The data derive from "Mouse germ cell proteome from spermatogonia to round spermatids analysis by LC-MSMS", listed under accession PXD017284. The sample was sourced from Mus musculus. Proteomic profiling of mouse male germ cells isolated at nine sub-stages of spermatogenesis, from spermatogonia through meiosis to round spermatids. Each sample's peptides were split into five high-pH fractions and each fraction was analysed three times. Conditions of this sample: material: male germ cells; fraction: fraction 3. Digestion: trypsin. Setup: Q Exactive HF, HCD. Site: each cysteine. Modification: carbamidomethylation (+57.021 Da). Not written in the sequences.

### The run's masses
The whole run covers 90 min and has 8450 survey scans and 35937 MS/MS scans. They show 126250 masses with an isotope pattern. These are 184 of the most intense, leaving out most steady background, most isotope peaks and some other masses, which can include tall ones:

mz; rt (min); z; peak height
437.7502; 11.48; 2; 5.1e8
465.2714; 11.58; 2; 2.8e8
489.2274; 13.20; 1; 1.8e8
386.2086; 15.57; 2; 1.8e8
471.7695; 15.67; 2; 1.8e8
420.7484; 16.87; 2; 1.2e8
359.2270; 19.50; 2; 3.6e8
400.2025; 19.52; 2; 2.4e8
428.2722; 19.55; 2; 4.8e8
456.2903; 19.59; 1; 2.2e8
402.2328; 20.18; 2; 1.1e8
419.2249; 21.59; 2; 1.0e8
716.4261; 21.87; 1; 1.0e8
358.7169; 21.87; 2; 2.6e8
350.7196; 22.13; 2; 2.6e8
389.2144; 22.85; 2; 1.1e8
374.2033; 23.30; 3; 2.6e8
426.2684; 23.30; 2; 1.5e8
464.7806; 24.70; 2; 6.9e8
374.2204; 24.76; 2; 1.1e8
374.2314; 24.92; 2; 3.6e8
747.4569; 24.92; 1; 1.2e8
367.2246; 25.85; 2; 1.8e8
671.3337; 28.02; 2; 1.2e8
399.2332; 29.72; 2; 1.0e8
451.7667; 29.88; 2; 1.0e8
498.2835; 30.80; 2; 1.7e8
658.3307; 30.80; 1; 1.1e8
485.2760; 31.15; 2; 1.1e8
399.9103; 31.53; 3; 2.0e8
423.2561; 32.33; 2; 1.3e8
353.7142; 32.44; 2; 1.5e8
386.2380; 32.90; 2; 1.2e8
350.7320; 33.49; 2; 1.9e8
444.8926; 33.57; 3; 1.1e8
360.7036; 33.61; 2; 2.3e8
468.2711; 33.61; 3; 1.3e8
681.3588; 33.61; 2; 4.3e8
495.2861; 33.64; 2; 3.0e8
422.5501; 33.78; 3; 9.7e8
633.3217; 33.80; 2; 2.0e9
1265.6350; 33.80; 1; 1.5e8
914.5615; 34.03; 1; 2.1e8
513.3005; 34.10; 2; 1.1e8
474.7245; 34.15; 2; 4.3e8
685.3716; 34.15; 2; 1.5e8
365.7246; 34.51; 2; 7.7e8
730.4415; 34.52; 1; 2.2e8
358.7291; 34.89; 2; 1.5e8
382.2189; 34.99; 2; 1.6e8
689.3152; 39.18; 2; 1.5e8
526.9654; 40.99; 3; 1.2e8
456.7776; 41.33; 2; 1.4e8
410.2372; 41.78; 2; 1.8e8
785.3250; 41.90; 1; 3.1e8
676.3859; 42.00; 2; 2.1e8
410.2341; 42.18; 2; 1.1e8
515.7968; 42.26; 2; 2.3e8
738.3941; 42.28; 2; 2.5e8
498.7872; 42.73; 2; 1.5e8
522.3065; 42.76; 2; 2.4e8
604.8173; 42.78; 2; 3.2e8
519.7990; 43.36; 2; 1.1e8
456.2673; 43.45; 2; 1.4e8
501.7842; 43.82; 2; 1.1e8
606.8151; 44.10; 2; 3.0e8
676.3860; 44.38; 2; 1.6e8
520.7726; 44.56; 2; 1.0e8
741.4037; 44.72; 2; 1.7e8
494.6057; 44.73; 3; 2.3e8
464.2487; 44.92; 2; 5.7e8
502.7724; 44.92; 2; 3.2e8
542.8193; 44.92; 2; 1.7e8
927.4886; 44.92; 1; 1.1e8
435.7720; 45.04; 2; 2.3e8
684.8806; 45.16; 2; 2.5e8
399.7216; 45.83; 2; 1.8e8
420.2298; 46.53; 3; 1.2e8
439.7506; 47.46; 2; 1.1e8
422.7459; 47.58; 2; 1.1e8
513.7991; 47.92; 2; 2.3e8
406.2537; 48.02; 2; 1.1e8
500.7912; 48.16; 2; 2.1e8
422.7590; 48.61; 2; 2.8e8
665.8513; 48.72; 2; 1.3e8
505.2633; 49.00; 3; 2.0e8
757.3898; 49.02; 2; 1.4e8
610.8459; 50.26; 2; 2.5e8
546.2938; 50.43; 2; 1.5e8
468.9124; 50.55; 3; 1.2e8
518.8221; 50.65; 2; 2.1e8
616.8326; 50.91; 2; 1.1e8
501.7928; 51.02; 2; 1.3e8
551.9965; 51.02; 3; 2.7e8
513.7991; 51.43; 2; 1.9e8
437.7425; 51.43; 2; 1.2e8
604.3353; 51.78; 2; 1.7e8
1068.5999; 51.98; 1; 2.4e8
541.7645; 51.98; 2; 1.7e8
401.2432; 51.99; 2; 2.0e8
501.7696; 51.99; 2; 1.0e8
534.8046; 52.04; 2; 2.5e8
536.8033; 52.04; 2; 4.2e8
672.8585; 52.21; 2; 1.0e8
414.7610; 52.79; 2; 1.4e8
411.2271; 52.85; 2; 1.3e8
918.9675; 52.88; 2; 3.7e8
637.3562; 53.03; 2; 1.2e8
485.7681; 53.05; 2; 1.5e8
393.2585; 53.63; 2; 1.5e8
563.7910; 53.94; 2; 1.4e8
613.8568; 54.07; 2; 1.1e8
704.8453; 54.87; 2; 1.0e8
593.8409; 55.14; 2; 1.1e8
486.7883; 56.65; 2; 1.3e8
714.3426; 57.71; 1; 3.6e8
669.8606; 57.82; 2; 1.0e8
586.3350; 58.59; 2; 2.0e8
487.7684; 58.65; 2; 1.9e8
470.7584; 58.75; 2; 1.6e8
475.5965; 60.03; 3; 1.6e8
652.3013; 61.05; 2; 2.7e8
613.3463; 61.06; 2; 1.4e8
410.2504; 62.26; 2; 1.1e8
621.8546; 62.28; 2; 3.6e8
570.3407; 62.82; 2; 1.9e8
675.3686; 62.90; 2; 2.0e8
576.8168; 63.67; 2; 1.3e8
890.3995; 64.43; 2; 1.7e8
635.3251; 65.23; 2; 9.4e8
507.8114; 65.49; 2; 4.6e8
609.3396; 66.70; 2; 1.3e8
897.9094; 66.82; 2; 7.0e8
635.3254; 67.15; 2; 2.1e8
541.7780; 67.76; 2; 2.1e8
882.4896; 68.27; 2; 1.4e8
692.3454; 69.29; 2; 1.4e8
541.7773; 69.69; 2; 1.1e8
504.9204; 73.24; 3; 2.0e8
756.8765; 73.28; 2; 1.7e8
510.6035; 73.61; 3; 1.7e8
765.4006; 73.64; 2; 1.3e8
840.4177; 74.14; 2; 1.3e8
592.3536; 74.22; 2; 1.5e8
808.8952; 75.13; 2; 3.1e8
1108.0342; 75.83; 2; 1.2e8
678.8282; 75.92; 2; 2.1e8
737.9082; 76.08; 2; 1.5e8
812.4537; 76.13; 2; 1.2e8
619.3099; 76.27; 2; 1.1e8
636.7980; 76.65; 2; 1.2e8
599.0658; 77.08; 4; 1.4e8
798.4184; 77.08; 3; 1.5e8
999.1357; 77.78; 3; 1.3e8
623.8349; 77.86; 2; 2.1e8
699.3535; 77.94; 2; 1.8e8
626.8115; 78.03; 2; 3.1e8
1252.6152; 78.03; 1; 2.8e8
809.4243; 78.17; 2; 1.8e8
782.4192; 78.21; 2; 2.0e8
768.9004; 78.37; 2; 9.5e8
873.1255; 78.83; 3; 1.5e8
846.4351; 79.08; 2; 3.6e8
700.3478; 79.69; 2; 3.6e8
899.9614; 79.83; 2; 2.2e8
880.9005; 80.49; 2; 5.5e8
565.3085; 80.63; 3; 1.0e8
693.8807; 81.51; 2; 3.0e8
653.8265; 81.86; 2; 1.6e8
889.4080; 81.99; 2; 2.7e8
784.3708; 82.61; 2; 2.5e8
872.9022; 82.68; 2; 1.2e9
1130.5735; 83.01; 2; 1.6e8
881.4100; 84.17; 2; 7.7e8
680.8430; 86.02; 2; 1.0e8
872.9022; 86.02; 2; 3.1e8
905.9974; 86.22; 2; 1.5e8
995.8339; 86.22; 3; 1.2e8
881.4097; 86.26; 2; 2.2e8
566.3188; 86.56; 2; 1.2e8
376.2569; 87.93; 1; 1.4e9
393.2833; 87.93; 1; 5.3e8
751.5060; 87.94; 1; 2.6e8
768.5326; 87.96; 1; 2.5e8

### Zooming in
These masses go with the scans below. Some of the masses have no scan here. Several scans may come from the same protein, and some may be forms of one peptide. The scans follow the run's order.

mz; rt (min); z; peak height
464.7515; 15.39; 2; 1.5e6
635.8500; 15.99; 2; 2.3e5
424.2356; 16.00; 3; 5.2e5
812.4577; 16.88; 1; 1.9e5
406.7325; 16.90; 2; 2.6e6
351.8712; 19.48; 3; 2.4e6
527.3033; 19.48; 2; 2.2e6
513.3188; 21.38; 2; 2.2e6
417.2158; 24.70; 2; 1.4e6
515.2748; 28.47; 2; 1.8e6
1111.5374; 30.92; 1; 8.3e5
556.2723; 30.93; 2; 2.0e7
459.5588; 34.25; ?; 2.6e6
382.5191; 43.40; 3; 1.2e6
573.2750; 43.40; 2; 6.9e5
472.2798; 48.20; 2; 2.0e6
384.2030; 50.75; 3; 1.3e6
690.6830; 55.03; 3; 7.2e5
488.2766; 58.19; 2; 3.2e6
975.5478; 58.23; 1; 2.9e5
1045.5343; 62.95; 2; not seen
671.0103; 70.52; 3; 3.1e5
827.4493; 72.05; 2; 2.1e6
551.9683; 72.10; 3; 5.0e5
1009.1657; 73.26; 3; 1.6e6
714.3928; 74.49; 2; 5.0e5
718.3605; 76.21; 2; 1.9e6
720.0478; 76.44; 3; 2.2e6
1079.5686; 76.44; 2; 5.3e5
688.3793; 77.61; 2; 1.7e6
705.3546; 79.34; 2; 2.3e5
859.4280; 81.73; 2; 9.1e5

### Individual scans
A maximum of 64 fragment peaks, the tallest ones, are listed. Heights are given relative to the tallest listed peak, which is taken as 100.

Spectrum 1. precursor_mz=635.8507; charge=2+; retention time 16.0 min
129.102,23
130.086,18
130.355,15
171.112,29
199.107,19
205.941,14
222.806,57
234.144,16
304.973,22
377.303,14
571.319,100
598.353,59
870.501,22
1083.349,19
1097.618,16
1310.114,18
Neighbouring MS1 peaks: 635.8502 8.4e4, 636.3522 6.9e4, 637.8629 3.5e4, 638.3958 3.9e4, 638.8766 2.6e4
Annotated peaks:
y2	234.144
y6	598.353
y9	870.501
b2	199.107
y1-H2O	129.102
y1-NH3	130.086
a2	171.112
ID: TPTTSGKPPAVSK, highly likely

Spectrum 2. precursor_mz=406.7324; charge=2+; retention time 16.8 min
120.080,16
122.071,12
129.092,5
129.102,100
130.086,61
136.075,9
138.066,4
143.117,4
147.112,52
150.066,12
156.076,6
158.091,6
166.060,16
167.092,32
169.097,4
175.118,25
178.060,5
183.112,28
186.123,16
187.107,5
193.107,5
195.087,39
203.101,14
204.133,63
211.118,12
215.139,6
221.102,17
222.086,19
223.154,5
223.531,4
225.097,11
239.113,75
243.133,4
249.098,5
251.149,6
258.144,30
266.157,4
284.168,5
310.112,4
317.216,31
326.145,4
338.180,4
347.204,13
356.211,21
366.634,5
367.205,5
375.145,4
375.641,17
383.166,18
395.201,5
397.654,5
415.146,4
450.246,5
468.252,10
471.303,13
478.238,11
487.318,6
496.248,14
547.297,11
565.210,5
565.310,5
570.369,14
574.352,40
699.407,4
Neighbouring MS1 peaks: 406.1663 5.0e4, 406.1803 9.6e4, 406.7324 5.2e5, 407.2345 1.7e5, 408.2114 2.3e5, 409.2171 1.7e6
Annotated peaks:
y1	147.112
y2	204.133
y3	317.216
y5	487.318
y6	574.352
y7++	356.211
b2	239.113
b3	326.145
b4	383.166
b5	496.248
y1-H2O	129.102
y1-NH3	130.086
y2-H2O	186.123
y2-NH3	187.107
y7-H2O++	347.204
b2-H2O	221.102
b5-H2O	478.238
a2	211.118
a5	468.252
int(HS)	225.097
int(SGI)	258.144
int(HSGI)	395.201
ID: THSGILGK, almost certain

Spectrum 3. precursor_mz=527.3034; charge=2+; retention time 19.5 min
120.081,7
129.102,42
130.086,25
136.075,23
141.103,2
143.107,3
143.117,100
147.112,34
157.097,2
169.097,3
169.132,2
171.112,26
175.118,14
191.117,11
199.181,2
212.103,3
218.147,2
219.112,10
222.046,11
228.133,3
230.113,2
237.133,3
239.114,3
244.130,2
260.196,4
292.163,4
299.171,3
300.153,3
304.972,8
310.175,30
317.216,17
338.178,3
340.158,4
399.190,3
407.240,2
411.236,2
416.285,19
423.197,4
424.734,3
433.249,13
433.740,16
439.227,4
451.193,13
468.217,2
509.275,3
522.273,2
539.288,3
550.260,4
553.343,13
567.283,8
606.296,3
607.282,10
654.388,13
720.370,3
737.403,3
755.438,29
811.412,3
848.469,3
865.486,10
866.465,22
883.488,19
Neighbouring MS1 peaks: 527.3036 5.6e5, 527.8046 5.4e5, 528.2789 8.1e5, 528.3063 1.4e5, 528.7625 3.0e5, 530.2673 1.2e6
Annotated peaks:
y1	147.112
y2	260.196
y3	317.216
y4	416.285
y5	553.343
y6	654.388
y7	755.438
y8	883.488
b2	171.112
b3	299.171
y1-H2O	129.102
y1-NH3	130.086
y8-H2O	865.486
y8-NH3	866.465
y8-H2O++	433.249
y8-NH3++	433.740
b7-NH3	720.370
a2	143.117
int(VG)	157.097
int(QT-H2O)	212.103
int(VQ)	228.133
int(QT)	230.113
int(HV)	237.133
int(TH)	239.114
int(TTH)	340.158
int(HVGL)	407.240
int(TTHV)	439.227
int(QTTH)	468.217
ID: AVQTTHVGLK, almost certain

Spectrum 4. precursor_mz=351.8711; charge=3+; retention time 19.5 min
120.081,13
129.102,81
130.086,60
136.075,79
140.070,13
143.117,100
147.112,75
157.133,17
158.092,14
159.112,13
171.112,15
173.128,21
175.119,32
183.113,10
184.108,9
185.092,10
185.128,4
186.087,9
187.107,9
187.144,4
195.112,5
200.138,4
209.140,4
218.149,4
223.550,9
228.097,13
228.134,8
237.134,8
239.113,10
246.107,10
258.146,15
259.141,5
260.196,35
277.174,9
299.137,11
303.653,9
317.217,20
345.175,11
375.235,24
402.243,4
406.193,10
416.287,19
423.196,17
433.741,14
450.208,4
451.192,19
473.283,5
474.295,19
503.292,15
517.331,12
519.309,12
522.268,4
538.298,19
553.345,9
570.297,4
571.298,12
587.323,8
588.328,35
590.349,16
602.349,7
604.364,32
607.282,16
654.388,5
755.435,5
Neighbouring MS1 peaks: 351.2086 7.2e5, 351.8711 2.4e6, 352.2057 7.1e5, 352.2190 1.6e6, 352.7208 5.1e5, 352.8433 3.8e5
The same neutral mass as scan 3, at another charge and at about the same time. Recurring here: scan 3's b2, y1, y2, y3, y4, y5, y6 and y7.
Annotated peaks:
y1	147.112
y2	260.196
y3	317.217
y3++	159.112
y4	416.287
y5	553.345
y5++	277.174
y6	654.388
y7	755.435
b2	171.112
y1-H2O	129.102
y1-NH3	130.086
y8-NH3++	433.741
a2	143.117
ID: AVQTTHVGLK, almost certain

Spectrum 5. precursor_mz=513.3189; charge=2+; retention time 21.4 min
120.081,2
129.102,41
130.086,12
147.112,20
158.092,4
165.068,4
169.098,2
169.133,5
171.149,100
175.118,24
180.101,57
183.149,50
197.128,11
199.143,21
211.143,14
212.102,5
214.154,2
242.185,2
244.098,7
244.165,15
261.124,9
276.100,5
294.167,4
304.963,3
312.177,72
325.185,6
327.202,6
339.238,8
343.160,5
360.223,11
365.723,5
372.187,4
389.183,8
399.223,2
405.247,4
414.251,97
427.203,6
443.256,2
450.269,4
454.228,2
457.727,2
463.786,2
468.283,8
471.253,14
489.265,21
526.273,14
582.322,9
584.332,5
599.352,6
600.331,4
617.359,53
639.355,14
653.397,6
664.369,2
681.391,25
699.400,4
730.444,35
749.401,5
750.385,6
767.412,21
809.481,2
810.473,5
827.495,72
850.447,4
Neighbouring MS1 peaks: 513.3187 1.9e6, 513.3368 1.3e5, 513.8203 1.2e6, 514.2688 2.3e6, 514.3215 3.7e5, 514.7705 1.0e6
Annotated peaks:
y1	147.112
y3	360.223
y4	489.265
y5	617.359
y6	730.444
y6++	365.723
y7	827.495
y7++	414.251
y8++	463.786
b2	199.143
y1-H2O	129.102
y1-NH3	130.086
y4-H2O	471.253
y5-H2O	599.352
y5-NH3	600.331
y7-H2O	809.481
y7-NH3	810.473
y7-H2O++	405.247
a2	171.149
int(VP-CO)	169.133
int(PL-CO)	183.149
int(VP)	197.128
int(PL)	211.143
int(LK)	242.185
int(PLK)	339.238
int(ENV)	343.160
int(KEN)	372.187
int(PLKE)	468.283
int(PLKEN)	582.322
int(PLKENV)	681.391
ID: VVPLKENVK, almost certain

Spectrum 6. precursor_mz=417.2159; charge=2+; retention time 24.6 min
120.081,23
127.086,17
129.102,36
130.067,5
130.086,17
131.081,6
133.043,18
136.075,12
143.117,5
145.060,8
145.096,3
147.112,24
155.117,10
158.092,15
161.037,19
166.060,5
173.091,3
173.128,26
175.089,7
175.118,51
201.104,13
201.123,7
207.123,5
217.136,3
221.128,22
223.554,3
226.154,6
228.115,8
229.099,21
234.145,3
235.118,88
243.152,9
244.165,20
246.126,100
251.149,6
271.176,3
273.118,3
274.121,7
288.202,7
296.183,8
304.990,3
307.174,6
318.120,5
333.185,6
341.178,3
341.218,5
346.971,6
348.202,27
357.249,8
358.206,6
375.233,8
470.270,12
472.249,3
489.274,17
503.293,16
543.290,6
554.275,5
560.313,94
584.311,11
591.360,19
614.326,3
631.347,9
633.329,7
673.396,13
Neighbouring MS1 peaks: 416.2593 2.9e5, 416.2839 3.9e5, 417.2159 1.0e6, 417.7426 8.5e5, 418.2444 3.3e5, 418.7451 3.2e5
Annotated peaks:
y1	175.118
y2	288.202
y3	375.233
y4	489.274
y5	560.313
y6	673.396
b2	274.121
y1-NH3	158.092
y2-NH3	271.176
y3-NH3	358.206
y4-NH3	472.249
y5-NH3	543.290
a1	133.043
a2	246.126
int(ANS)	273.118
ID: CIANSLR, almost certain

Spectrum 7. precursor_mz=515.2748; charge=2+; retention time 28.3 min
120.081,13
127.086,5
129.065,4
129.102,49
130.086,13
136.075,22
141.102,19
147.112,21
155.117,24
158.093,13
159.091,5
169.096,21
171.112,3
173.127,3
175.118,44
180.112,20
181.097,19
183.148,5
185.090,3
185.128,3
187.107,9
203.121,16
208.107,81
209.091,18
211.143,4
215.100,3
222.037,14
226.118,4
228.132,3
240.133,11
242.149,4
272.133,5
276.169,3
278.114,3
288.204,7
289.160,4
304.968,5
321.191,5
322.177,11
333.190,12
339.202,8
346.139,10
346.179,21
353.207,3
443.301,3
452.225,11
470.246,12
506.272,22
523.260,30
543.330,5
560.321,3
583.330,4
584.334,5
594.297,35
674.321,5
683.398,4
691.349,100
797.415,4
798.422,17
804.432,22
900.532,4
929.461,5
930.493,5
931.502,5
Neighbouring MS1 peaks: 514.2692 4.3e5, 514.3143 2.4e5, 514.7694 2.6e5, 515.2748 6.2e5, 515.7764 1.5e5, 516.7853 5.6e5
Annotated peaks:
y1	175.118
y2	289.160
y3	452.225
y4	523.260
y5	594.297
y6	691.349
y6++	346.179
y7	804.432
b2	226.118
b3	339.202
y1-NH3	158.093
y2-NH3	272.133
y6-NH3	674.321
b2-H2O	208.107
b2-NH3	209.091
b3-H2O	321.191
b3-NH3	322.177
b6-H2O	560.321
precursor-H2O++	506.272
int(PA-CO)	141.102
int(PA)	169.096
int(PI-CO)	183.148
int(PI)	211.143
int(PAA)	240.133
int(YN)	278.114
immonium Y	136.075
ID: QPIPAAYNR, almost certain

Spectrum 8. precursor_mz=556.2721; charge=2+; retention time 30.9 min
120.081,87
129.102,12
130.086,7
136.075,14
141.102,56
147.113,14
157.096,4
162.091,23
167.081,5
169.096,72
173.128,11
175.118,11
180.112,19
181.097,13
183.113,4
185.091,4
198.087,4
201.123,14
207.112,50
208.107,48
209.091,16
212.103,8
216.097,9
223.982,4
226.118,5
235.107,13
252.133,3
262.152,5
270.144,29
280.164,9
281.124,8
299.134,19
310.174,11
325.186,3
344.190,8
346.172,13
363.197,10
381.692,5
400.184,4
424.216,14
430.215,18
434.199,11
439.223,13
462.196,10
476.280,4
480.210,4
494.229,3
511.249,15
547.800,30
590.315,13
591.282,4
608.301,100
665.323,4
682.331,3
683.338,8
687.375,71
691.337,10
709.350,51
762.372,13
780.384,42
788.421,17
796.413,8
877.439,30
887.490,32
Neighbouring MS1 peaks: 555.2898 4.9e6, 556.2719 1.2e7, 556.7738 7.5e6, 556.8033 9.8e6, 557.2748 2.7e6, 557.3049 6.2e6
Annotated peaks:
y1	147.113
y2	310.174
y3	424.216
y4	511.249
y5	608.301
y6	709.350
y7	780.384
y8	877.439
y8++	439.223
b2	235.107
y1-H2O	129.102
y1-NH3	130.086
y5-NH3	591.282
y6-H2O	691.337
y6-H2O++	346.172
y7-H2O	762.372
y7-H2O++	381.692
y8-H2O++	430.215
a2	207.112
int(PA-CO)	141.102
int(SP-CO)	157.096
int(SP-H2O)	167.081
int(PA)	169.096
int(SP)	185.091
int(PAT-H2O)	252.133
int(PAT)	270.144
int(PSN-H2O)	281.124
int(PSN)	299.134
int(TPSN)	400.184
int(PSNY)	462.196
immonium F	120.081
immonium Y	136.075
ID: FSPATPSNYK, almost certain
Probable second peptide in the scan: QPVTPNLTSR (2+, m/z 556.80): y1 175.118, b2 226.118, y2 262.152, b3 325.186, y3 363.197, y4 476.280, y6 687.375, y7 788.421, y8 887.490

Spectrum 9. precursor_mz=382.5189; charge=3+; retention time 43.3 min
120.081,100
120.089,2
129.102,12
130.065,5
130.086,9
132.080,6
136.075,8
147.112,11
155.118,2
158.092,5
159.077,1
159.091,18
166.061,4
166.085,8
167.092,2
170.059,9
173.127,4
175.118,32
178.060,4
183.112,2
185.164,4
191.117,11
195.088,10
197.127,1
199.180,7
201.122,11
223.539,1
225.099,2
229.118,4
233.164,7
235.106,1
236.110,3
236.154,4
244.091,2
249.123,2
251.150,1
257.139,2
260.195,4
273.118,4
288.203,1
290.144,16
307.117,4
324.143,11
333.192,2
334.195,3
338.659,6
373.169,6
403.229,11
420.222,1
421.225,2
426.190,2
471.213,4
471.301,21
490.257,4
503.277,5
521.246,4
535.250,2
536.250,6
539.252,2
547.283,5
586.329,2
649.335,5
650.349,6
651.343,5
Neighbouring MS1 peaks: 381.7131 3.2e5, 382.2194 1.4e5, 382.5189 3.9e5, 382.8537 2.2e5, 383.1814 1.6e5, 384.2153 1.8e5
Annotated peaks:
y1	175.118
y2	290.144
y3	403.229
y4	490.257
y5	547.283
b2	324.143
b3	471.213
b3++	236.110
y1-NH3	158.092
y2-NH3	273.118
int(SL-CO)	173.127
int(SL-H2O)	183.112
int(SL)	201.122
int(LD)	229.118
int(GSLD)	373.169
immonium F	120.081
immonium W	159.091
ID: WHFQGSLDR, almost certain

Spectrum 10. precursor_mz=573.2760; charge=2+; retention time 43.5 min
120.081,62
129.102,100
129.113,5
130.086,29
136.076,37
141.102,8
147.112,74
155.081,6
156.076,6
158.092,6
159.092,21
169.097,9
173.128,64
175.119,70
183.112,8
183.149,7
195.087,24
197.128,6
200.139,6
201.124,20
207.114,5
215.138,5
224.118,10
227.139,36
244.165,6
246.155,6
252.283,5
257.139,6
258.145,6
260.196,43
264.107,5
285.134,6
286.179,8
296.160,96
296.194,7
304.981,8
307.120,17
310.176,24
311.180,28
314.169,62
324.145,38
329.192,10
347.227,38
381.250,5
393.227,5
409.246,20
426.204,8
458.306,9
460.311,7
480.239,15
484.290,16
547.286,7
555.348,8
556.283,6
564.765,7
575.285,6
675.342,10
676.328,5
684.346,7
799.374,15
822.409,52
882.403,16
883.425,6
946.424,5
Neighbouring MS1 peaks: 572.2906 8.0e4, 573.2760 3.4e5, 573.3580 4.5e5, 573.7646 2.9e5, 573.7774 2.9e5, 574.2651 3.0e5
The same neutral mass as scan 9, at another charge and at about the same time. Shared peaks include scan 9's b2, y1 and y5.
Annotated peaks:
y1	175.119
y5	547.286
y6	675.342
y7	822.409
y8++	480.239
b2	324.145
y1-NH3	158.092
precursor-NH3++	564.765
int(GSL)	258.145
immonium F	120.081
immonium R	129.113
immonium W	159.092
ID: WHFQGSLDR, almost certain

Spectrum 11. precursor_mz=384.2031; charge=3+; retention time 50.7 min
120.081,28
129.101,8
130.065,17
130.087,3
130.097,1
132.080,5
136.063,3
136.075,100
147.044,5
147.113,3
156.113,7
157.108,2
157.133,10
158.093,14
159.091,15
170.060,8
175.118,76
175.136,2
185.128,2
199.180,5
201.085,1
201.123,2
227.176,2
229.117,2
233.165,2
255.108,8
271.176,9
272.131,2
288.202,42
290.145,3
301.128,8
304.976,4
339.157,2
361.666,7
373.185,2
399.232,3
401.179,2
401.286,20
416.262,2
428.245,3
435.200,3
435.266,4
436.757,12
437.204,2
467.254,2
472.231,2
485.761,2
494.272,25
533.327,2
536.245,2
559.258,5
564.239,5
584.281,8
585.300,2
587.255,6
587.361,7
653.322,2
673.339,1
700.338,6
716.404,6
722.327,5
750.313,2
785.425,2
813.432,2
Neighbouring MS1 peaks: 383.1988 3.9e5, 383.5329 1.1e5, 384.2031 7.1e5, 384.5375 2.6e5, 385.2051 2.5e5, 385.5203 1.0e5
Annotated peaks:
y1	175.118
y2	288.202
y3	401.286
y4	587.361
y5	716.404
y6++	436.757
y7++	494.272
b3	435.200
b4	564.239
b5	750.313
y1-H2O	157.108
y1-NH3	158.093
y2-NH3	271.176
y6-NH3++	428.245
y7-NH3++	485.761
a4	536.245
a5	722.327
int(LL-CO)	199.180
int(LL)	227.176
int(DRE)	401.179
int(REW)	472.231
int(DREW)	587.255
immonium Y	136.075
immonium W	159.091
ID: YDREWLLR, almost certain

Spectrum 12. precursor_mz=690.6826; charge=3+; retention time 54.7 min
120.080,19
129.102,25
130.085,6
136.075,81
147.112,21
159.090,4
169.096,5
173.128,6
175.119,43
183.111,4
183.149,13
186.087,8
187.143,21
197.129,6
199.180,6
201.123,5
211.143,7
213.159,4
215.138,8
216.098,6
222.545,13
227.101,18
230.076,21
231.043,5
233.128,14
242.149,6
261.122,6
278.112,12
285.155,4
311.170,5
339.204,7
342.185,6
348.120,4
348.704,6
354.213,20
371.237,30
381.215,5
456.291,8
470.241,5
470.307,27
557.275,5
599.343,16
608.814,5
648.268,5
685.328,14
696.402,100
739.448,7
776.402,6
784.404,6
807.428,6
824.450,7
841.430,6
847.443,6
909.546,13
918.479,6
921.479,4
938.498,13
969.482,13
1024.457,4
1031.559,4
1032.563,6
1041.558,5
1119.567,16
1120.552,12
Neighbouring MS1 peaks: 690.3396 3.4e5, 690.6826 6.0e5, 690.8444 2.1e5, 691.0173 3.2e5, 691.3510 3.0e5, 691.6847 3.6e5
Annotated peaks:
y1	175.119
y3	371.237
y4	470.307
y5	599.343
y6	696.402
y6++	348.704
y7	824.450
y8	938.498
y16++	921.479
b3	342.185
b4	470.241
b5	557.275
b6	685.328
b7	784.404
b8	841.430
b9	969.482
y3-NH3	354.213
y7-NH3	807.428
int(PL-CO)	183.149
int(GQ)	186.087
int(VP)	197.129
int(PL)	211.143
int(QS)	216.098
int(PE)	227.101
int(LQ)	242.149
int(YN)	278.112
int(QVG)	285.155
int(PLQ)	339.204
immonium Y	136.075
ID: MPLQSQVGQYNQPEVPVR, almost certain

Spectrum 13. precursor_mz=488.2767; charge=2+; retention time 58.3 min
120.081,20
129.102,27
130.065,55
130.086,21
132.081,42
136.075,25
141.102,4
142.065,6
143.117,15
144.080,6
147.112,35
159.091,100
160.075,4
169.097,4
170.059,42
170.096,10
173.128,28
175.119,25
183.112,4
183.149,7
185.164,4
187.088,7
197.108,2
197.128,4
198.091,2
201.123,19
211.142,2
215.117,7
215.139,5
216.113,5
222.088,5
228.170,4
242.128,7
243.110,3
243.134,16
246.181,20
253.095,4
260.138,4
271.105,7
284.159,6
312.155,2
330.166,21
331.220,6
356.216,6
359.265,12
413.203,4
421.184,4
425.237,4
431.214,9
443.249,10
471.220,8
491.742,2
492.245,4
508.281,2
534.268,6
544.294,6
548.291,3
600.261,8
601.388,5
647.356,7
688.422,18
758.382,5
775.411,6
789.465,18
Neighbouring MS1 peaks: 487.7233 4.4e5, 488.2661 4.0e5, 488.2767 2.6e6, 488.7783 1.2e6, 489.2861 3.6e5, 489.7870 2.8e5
Annotated peaks:
y1	147.112
y2	246.181
y3	359.265
y5	601.388
y6	688.422
y7	789.465
y1-H2O	129.102
y1-NH3	130.086
y2-H2O	228.170
a2	260.138
int(SLE-H2O)	312.155
int(SLE)	330.166
int(LEL)	356.216
int(TSLE)	431.214
int(SLEL)	443.249
immonium W	159.091
ID: WTSLELVK, almost certain

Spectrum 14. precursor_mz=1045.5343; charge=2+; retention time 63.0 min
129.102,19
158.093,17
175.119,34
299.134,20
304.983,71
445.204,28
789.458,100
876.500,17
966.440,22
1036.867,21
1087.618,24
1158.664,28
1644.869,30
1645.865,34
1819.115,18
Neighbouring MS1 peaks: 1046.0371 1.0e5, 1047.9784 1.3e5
Annotated peaks:
y1	175.119
y6	789.458
y9	1087.618
y10	1158.664
y15	1644.869
b4	445.204
y1-NH3	158.093
y15 isotope	1645.865
ID: KSNN[+0.9840]GTDVNAGQIPQLLYR as its M+1 isotope, highly likely

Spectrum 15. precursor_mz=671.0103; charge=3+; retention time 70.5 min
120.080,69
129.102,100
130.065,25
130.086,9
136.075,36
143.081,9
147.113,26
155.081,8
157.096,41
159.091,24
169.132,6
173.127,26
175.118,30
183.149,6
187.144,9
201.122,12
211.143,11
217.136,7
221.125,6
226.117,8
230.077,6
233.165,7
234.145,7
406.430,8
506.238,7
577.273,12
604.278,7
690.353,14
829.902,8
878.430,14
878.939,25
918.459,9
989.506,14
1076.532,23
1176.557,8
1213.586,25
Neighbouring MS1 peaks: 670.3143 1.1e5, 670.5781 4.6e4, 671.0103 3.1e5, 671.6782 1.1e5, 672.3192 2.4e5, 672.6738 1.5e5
Annotated peaks:
y1	175.118
y4	506.238
y5	577.273
y6	690.353
y8	918.459
y9	989.506
y10	1076.532
y11	1213.586
y16++	829.902
y17++	878.430
b2	157.096
a2	129.102
int(PG)	155.081
int(SL-CO)	173.127
int(SL)	201.122
y17++ isotope	878.939
ID: GVVPGSTSLHSAEVLAEMAR, almost certain

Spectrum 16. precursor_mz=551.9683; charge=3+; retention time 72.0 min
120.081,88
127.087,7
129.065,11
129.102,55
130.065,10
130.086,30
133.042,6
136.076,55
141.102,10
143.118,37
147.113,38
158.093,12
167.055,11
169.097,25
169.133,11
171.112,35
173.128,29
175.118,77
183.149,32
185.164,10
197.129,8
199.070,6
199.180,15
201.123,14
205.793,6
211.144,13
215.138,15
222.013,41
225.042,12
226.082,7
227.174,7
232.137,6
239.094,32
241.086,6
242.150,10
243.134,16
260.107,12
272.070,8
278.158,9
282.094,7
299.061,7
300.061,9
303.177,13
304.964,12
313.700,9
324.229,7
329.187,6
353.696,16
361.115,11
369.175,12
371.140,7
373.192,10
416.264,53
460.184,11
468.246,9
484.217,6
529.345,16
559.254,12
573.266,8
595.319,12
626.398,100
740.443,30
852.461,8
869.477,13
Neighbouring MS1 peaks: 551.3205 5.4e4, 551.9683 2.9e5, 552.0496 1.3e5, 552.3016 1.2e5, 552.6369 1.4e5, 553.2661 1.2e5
Annotated peaks:
y1	175.118
y2	303.177
y3	416.264
y4	529.345
y5	626.398
y5++	313.700
y6	740.443
y7	869.477
b2	171.112
b4	460.184
b5	559.254
y1-NH3	158.093
y7-NH3	852.461
a2	143.118
int(PLI)	324.229
int(AEC)	361.115
int(CVI)	373.192
immonium C(cam)	133.042
ID: VAECVIIENPLIQR, almost certain

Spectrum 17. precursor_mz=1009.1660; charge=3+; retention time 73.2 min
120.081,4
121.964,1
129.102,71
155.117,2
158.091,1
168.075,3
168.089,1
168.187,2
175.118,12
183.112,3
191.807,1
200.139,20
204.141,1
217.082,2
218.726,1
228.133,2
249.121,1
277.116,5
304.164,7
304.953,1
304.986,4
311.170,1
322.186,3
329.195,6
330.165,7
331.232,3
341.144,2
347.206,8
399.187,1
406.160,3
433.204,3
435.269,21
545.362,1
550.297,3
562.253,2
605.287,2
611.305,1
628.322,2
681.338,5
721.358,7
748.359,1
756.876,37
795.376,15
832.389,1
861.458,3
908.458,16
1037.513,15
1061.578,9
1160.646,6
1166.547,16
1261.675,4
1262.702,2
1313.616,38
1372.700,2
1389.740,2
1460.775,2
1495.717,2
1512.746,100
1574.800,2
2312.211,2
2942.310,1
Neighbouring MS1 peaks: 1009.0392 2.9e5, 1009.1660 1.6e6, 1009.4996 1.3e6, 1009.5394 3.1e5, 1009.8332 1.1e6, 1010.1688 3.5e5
Annotated peaks: nothing assigned
ID: unidentified

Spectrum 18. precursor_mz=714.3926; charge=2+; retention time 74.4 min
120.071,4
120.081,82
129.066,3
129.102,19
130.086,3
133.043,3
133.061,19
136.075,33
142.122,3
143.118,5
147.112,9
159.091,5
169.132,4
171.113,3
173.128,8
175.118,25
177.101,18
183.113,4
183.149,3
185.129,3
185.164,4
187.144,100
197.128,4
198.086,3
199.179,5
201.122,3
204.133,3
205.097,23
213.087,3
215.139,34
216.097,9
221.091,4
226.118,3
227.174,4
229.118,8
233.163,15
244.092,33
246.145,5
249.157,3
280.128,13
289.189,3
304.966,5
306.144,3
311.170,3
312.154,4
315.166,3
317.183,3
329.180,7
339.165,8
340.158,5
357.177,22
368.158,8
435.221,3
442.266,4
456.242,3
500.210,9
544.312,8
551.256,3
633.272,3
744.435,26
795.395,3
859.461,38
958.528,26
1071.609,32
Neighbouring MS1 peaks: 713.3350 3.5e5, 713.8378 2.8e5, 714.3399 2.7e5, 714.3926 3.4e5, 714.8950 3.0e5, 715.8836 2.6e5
Annotated peaks:
y1	175.118
y6	744.435
y7	859.461
y8	958.528
y9	1071.609
b2	229.118
b3	357.177
b3-H2O	339.165
a2	201.122
a3	329.180
int(N[+0.9840]QLV)	456.242
ID: LN[+0.9840]QLVDSLQQLR, almost certain

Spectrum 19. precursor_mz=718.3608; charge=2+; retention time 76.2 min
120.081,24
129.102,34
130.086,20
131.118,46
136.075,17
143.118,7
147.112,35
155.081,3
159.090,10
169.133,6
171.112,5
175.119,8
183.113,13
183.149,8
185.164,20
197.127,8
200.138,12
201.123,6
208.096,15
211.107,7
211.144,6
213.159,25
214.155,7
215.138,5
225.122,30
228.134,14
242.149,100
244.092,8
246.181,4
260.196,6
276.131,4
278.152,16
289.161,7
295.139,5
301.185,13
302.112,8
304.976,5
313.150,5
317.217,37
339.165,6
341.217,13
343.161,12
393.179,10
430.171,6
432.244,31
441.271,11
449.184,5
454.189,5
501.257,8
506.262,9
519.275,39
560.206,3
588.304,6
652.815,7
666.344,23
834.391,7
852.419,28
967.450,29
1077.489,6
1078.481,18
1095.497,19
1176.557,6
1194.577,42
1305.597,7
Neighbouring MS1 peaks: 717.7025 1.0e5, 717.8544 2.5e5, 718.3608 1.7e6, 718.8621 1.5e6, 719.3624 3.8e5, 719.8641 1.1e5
Annotated peaks:
y1	147.112
y2	260.196
y3	317.217
y4	432.244
y5	519.275
y6	666.344
y7	852.419
y8	967.450
y9	1095.497
y10	1194.577
b2	242.149
b3	341.217
y1-H2O	129.102
y1-NH3	130.086
y9-H2O	1077.489
y9-NH3	1078.481
y10-H2O	1176.557
y11-NH3	1305.597
y11-H2O++	652.815
b2-NH3	225.122
a2	214.155
int(GI-CO)	143.118
int(GI)	171.112
int(QV-CO)	200.138
int(QV)	228.134
int(QD)	244.092
int(DW)	302.112
int(VQD)	343.161
int(QDW)	430.171
immonium F	120.081
immonium W	159.090
ID: IQVQDWFSN[+0.9840]GIK, almost certain

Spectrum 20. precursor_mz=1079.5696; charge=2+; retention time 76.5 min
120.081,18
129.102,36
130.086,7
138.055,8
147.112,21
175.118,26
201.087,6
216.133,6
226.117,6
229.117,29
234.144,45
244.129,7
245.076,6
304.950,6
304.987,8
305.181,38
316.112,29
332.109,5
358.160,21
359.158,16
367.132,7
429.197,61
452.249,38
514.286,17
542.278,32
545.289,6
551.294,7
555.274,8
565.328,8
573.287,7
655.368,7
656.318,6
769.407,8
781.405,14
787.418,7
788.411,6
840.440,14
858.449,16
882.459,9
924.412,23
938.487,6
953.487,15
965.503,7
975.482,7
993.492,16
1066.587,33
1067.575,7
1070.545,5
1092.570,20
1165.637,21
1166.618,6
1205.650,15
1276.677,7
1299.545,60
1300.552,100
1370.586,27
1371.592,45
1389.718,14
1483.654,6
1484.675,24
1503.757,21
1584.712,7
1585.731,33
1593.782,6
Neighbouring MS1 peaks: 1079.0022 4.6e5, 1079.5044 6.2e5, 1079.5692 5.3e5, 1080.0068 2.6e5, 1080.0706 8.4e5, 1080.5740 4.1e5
Annotated peaks:
y1	147.112
y2	234.144
y3	305.181
y4	452.249
y5	565.328
y7	781.405
y8	882.459
y9	953.487
y10	1066.587
y11	1165.637
y13	1389.718
y14	1503.757
y18++	965.503
b2	229.117
b3	358.160
b4	429.197
b5	542.278
b6	655.368
b7	769.407
b9	993.492
b10	1092.570
b11	1205.650
b12	1276.677
b15	1593.782
y1-H2O	129.102
y1-NH3	130.086
y2-H2O	216.133
b9-H2O	975.482
b15-H2O++	788.411
a5	514.286
int(EA)	201.087
int(DE)	245.076
int(DEA)	316.112
immonium F	120.081
ID: IDEALINSHVLATSEIFASK, almost certain
Probable second peptide in the scan: KDDTLTLAPYDACWNAFR (2+, m/z 1079.00): y1 175.118, b2 244.129, b3 359.158, b5 573.287, b7 787.418, b8 858.449, y7 924.412, y10 1299.545, y11 1370.586, y13 1584.712

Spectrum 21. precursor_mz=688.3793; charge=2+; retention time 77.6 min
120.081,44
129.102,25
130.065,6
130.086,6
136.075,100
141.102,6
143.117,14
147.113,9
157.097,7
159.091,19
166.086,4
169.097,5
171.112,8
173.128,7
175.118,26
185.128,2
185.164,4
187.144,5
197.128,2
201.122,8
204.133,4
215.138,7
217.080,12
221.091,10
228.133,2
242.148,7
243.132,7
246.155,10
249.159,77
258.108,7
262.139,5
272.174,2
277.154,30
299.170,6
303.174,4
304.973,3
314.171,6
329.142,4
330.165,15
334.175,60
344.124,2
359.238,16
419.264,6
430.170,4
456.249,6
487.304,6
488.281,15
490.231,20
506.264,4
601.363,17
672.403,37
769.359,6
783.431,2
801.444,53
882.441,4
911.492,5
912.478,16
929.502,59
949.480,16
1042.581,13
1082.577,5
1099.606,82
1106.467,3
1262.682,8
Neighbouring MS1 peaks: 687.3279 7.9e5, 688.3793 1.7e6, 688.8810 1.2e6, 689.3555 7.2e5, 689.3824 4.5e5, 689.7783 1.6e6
Annotated peaks:
y1	175.118
y2	246.155
y3	359.238
y4	488.281
y5	601.363
y6	672.403
y7	801.444
y8	929.502
y9	1042.581
y10	1099.606
b2	277.154
b3	334.175
y7-H2O	783.431
y8-H2O	911.492
y8-NH3	912.478
y8-H2O++	456.249
y10-NH3	1082.577
a2	249.159
int(GL-CO)	143.117
int(GL)	171.112
int(AL)	185.128
int(LE-CO)	215.138
int(YG)	221.091
int(LQ)	242.148
int(LE)	243.132
int(QE)	258.108
int(GLQ)	299.170
int(EAL)	314.171
int(QEA)	329.142
immonium Y	136.075
ID: LYGLQEALEIAR, almost certain

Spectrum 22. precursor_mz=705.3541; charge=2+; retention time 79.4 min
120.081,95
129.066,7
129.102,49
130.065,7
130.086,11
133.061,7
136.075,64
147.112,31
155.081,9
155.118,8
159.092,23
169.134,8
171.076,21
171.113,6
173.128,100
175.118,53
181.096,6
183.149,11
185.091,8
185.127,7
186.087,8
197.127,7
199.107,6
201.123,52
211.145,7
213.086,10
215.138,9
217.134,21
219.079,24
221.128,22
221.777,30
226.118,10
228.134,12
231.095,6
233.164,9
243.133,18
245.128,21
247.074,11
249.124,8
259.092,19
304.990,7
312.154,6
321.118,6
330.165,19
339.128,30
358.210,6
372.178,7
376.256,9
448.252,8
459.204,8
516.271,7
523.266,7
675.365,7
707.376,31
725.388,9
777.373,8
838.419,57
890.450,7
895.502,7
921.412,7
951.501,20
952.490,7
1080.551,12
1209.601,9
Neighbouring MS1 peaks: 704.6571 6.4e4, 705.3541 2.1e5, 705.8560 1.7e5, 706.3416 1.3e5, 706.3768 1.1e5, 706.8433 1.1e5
Annotated peaks:
y1	175.118
y4	523.266
y6	707.376
y7	838.419
y8	951.501
y9	1080.551
y10	1209.601
b2	201.123
b3	330.165
b4	459.204
y2-NH3	245.128
b3-H2O	312.154
a2	173.128
int(AL)	185.127
int(LE-CO)	215.138
int(LN)	228.134
int(EE-CO)	231.095
int(LE)	243.133
int(EE)	259.092
int(LEE)	372.178
immonium F	120.081
ID: SLEEIMALNFSR, almost certain

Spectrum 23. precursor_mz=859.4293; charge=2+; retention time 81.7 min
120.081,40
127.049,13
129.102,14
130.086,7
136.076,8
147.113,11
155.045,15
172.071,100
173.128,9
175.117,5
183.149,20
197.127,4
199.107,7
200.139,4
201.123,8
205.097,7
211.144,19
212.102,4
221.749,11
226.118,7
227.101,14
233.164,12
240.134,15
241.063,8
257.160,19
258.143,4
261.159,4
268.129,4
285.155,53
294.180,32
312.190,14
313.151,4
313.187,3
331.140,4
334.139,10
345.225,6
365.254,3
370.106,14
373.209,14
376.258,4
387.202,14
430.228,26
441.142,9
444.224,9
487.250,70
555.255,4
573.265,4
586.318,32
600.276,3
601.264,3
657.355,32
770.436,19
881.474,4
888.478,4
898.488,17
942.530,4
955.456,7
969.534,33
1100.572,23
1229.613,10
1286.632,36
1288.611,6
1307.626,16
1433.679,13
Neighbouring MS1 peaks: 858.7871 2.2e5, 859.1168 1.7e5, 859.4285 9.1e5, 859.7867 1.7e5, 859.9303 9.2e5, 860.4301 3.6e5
Annotated peaks:
y1	147.113
y3	373.209
y4	430.228
y5	487.250
y6	586.318
y7	657.355
y8	770.436
y9	898.488
y10	969.534
y11	1100.572
y12	1229.613
y13	1286.632
b2	172.071
b3	285.155
y1-H2O	129.102
y1-NH3	130.086
y2-H2O	258.143
y9-NH3	881.474
b2-NH3	155.045
b3-NH3	268.129
b6-H2O	600.276
b6-NH3	601.264
a3	257.160
int(PE-CO)	199.107
int(FG)	205.097
int(GGP)	212.102
int(PE)	227.101
int(LF-CO)	233.164
int(LF)	261.159
int(AQL)	313.187
int(MAQ)	331.140
int(FGE)	334.139
int(MAQL)	444.224
immonium F	120.081
ID: GNLFGEMAQLAVGGPEK, almost certain

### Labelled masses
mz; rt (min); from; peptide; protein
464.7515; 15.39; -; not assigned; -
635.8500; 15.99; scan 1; TPTTSGKPPAVSK; Slf2
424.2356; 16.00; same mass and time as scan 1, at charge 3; TPTTSGKPPAVSK; Slf2
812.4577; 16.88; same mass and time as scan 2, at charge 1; THSGILGK; Mycbp2
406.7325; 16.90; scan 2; THSGILGK; Mycbp2
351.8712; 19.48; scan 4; AVQTTHVGLK; Chtf18
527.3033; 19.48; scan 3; AVQTTHVGLK; Chtf18
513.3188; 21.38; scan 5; VVPLKENVK; Mycbp2
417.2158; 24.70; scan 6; CIANSLR; Nup205
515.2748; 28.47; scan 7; QPIPAAYNR; Cdc73
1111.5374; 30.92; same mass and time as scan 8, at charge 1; FSPATPSNYK; Meiob
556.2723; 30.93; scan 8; FSPATPSNYK; Meiob
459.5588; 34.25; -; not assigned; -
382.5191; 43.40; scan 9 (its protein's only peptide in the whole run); WHFQGSLDR; Pramel3a (rests on one peptide)
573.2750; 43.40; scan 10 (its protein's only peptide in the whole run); WHFQGSLDR; Pramel3a (rests on one peptide)
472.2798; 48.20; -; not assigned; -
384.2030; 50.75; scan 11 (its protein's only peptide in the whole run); YDREWLLR; Gle1 (rests on one peptide)
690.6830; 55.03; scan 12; MPLQSQVGQYNQPEVPVR; Tcf20
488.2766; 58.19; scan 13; WTSLELVK; Mycbp2
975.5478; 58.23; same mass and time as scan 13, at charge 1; WTSLELVK; Mycbp2
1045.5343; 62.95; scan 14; KSNN[+0.9840]GTDVNAGQIPQLLYR as its M+1 isotope; Mycbp2
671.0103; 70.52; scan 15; GVVPGSTSLHSAEVLAEMAR; Ciapin1
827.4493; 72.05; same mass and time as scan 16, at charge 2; VAECVIIENPLIQR; Meiob
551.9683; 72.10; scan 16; VAECVIIENPLIQR; Meiob
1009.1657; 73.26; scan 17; not assigned; -
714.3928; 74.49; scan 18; LN[+0.9840]QLVDSLQQLR; Nup214
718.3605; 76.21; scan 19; IQVQDWFSN[+0.9840]GIK; Mycbp2
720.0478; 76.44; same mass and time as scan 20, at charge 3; IDEALINSHVLATSEIFASK; Mycbp2
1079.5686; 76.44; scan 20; IDEALINSHVLATSEIFASK; Mycbp2
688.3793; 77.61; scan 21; LYGLQEALEIAR; Tcf20
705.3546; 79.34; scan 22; SLEEIMALNFSR; Slf2
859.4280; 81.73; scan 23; GNLFGEMAQLAVGGPEK; Mycbp2

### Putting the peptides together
- Scans 1 and 22: 2 peptides of SMC5-SMC6 complex localization factor protein 2 (Slf2, Q6P9P0). These scans cover residues 728-752 of its 1278 residues.
- Scans 2, 5, 13, 14, 19, 20 and 23: 7 peptides of E3 ubiquitin-protein ligase MYCBP2 (Mycbp2, Q7TPH6). These scans cover residues 335-346, 1065-1084, 1367-1385, 1790-1797, 1817-1825, 2200-2207 and 3293-3309 of its 4749 residues.
- Scans 8 and 16: 2 peptides of Meiosis-specific with OB domain-containing protein (Meiob, Q9D513). These scans cover residues 83-96 and 105-114 of its 470 residues.
- Scans 12 and 21: 2 peptides of Transcription factor 20 (Tcf20, Q9EPQ8). These scans cover residues 366-383 and 1899-1910 of its 1987 residues.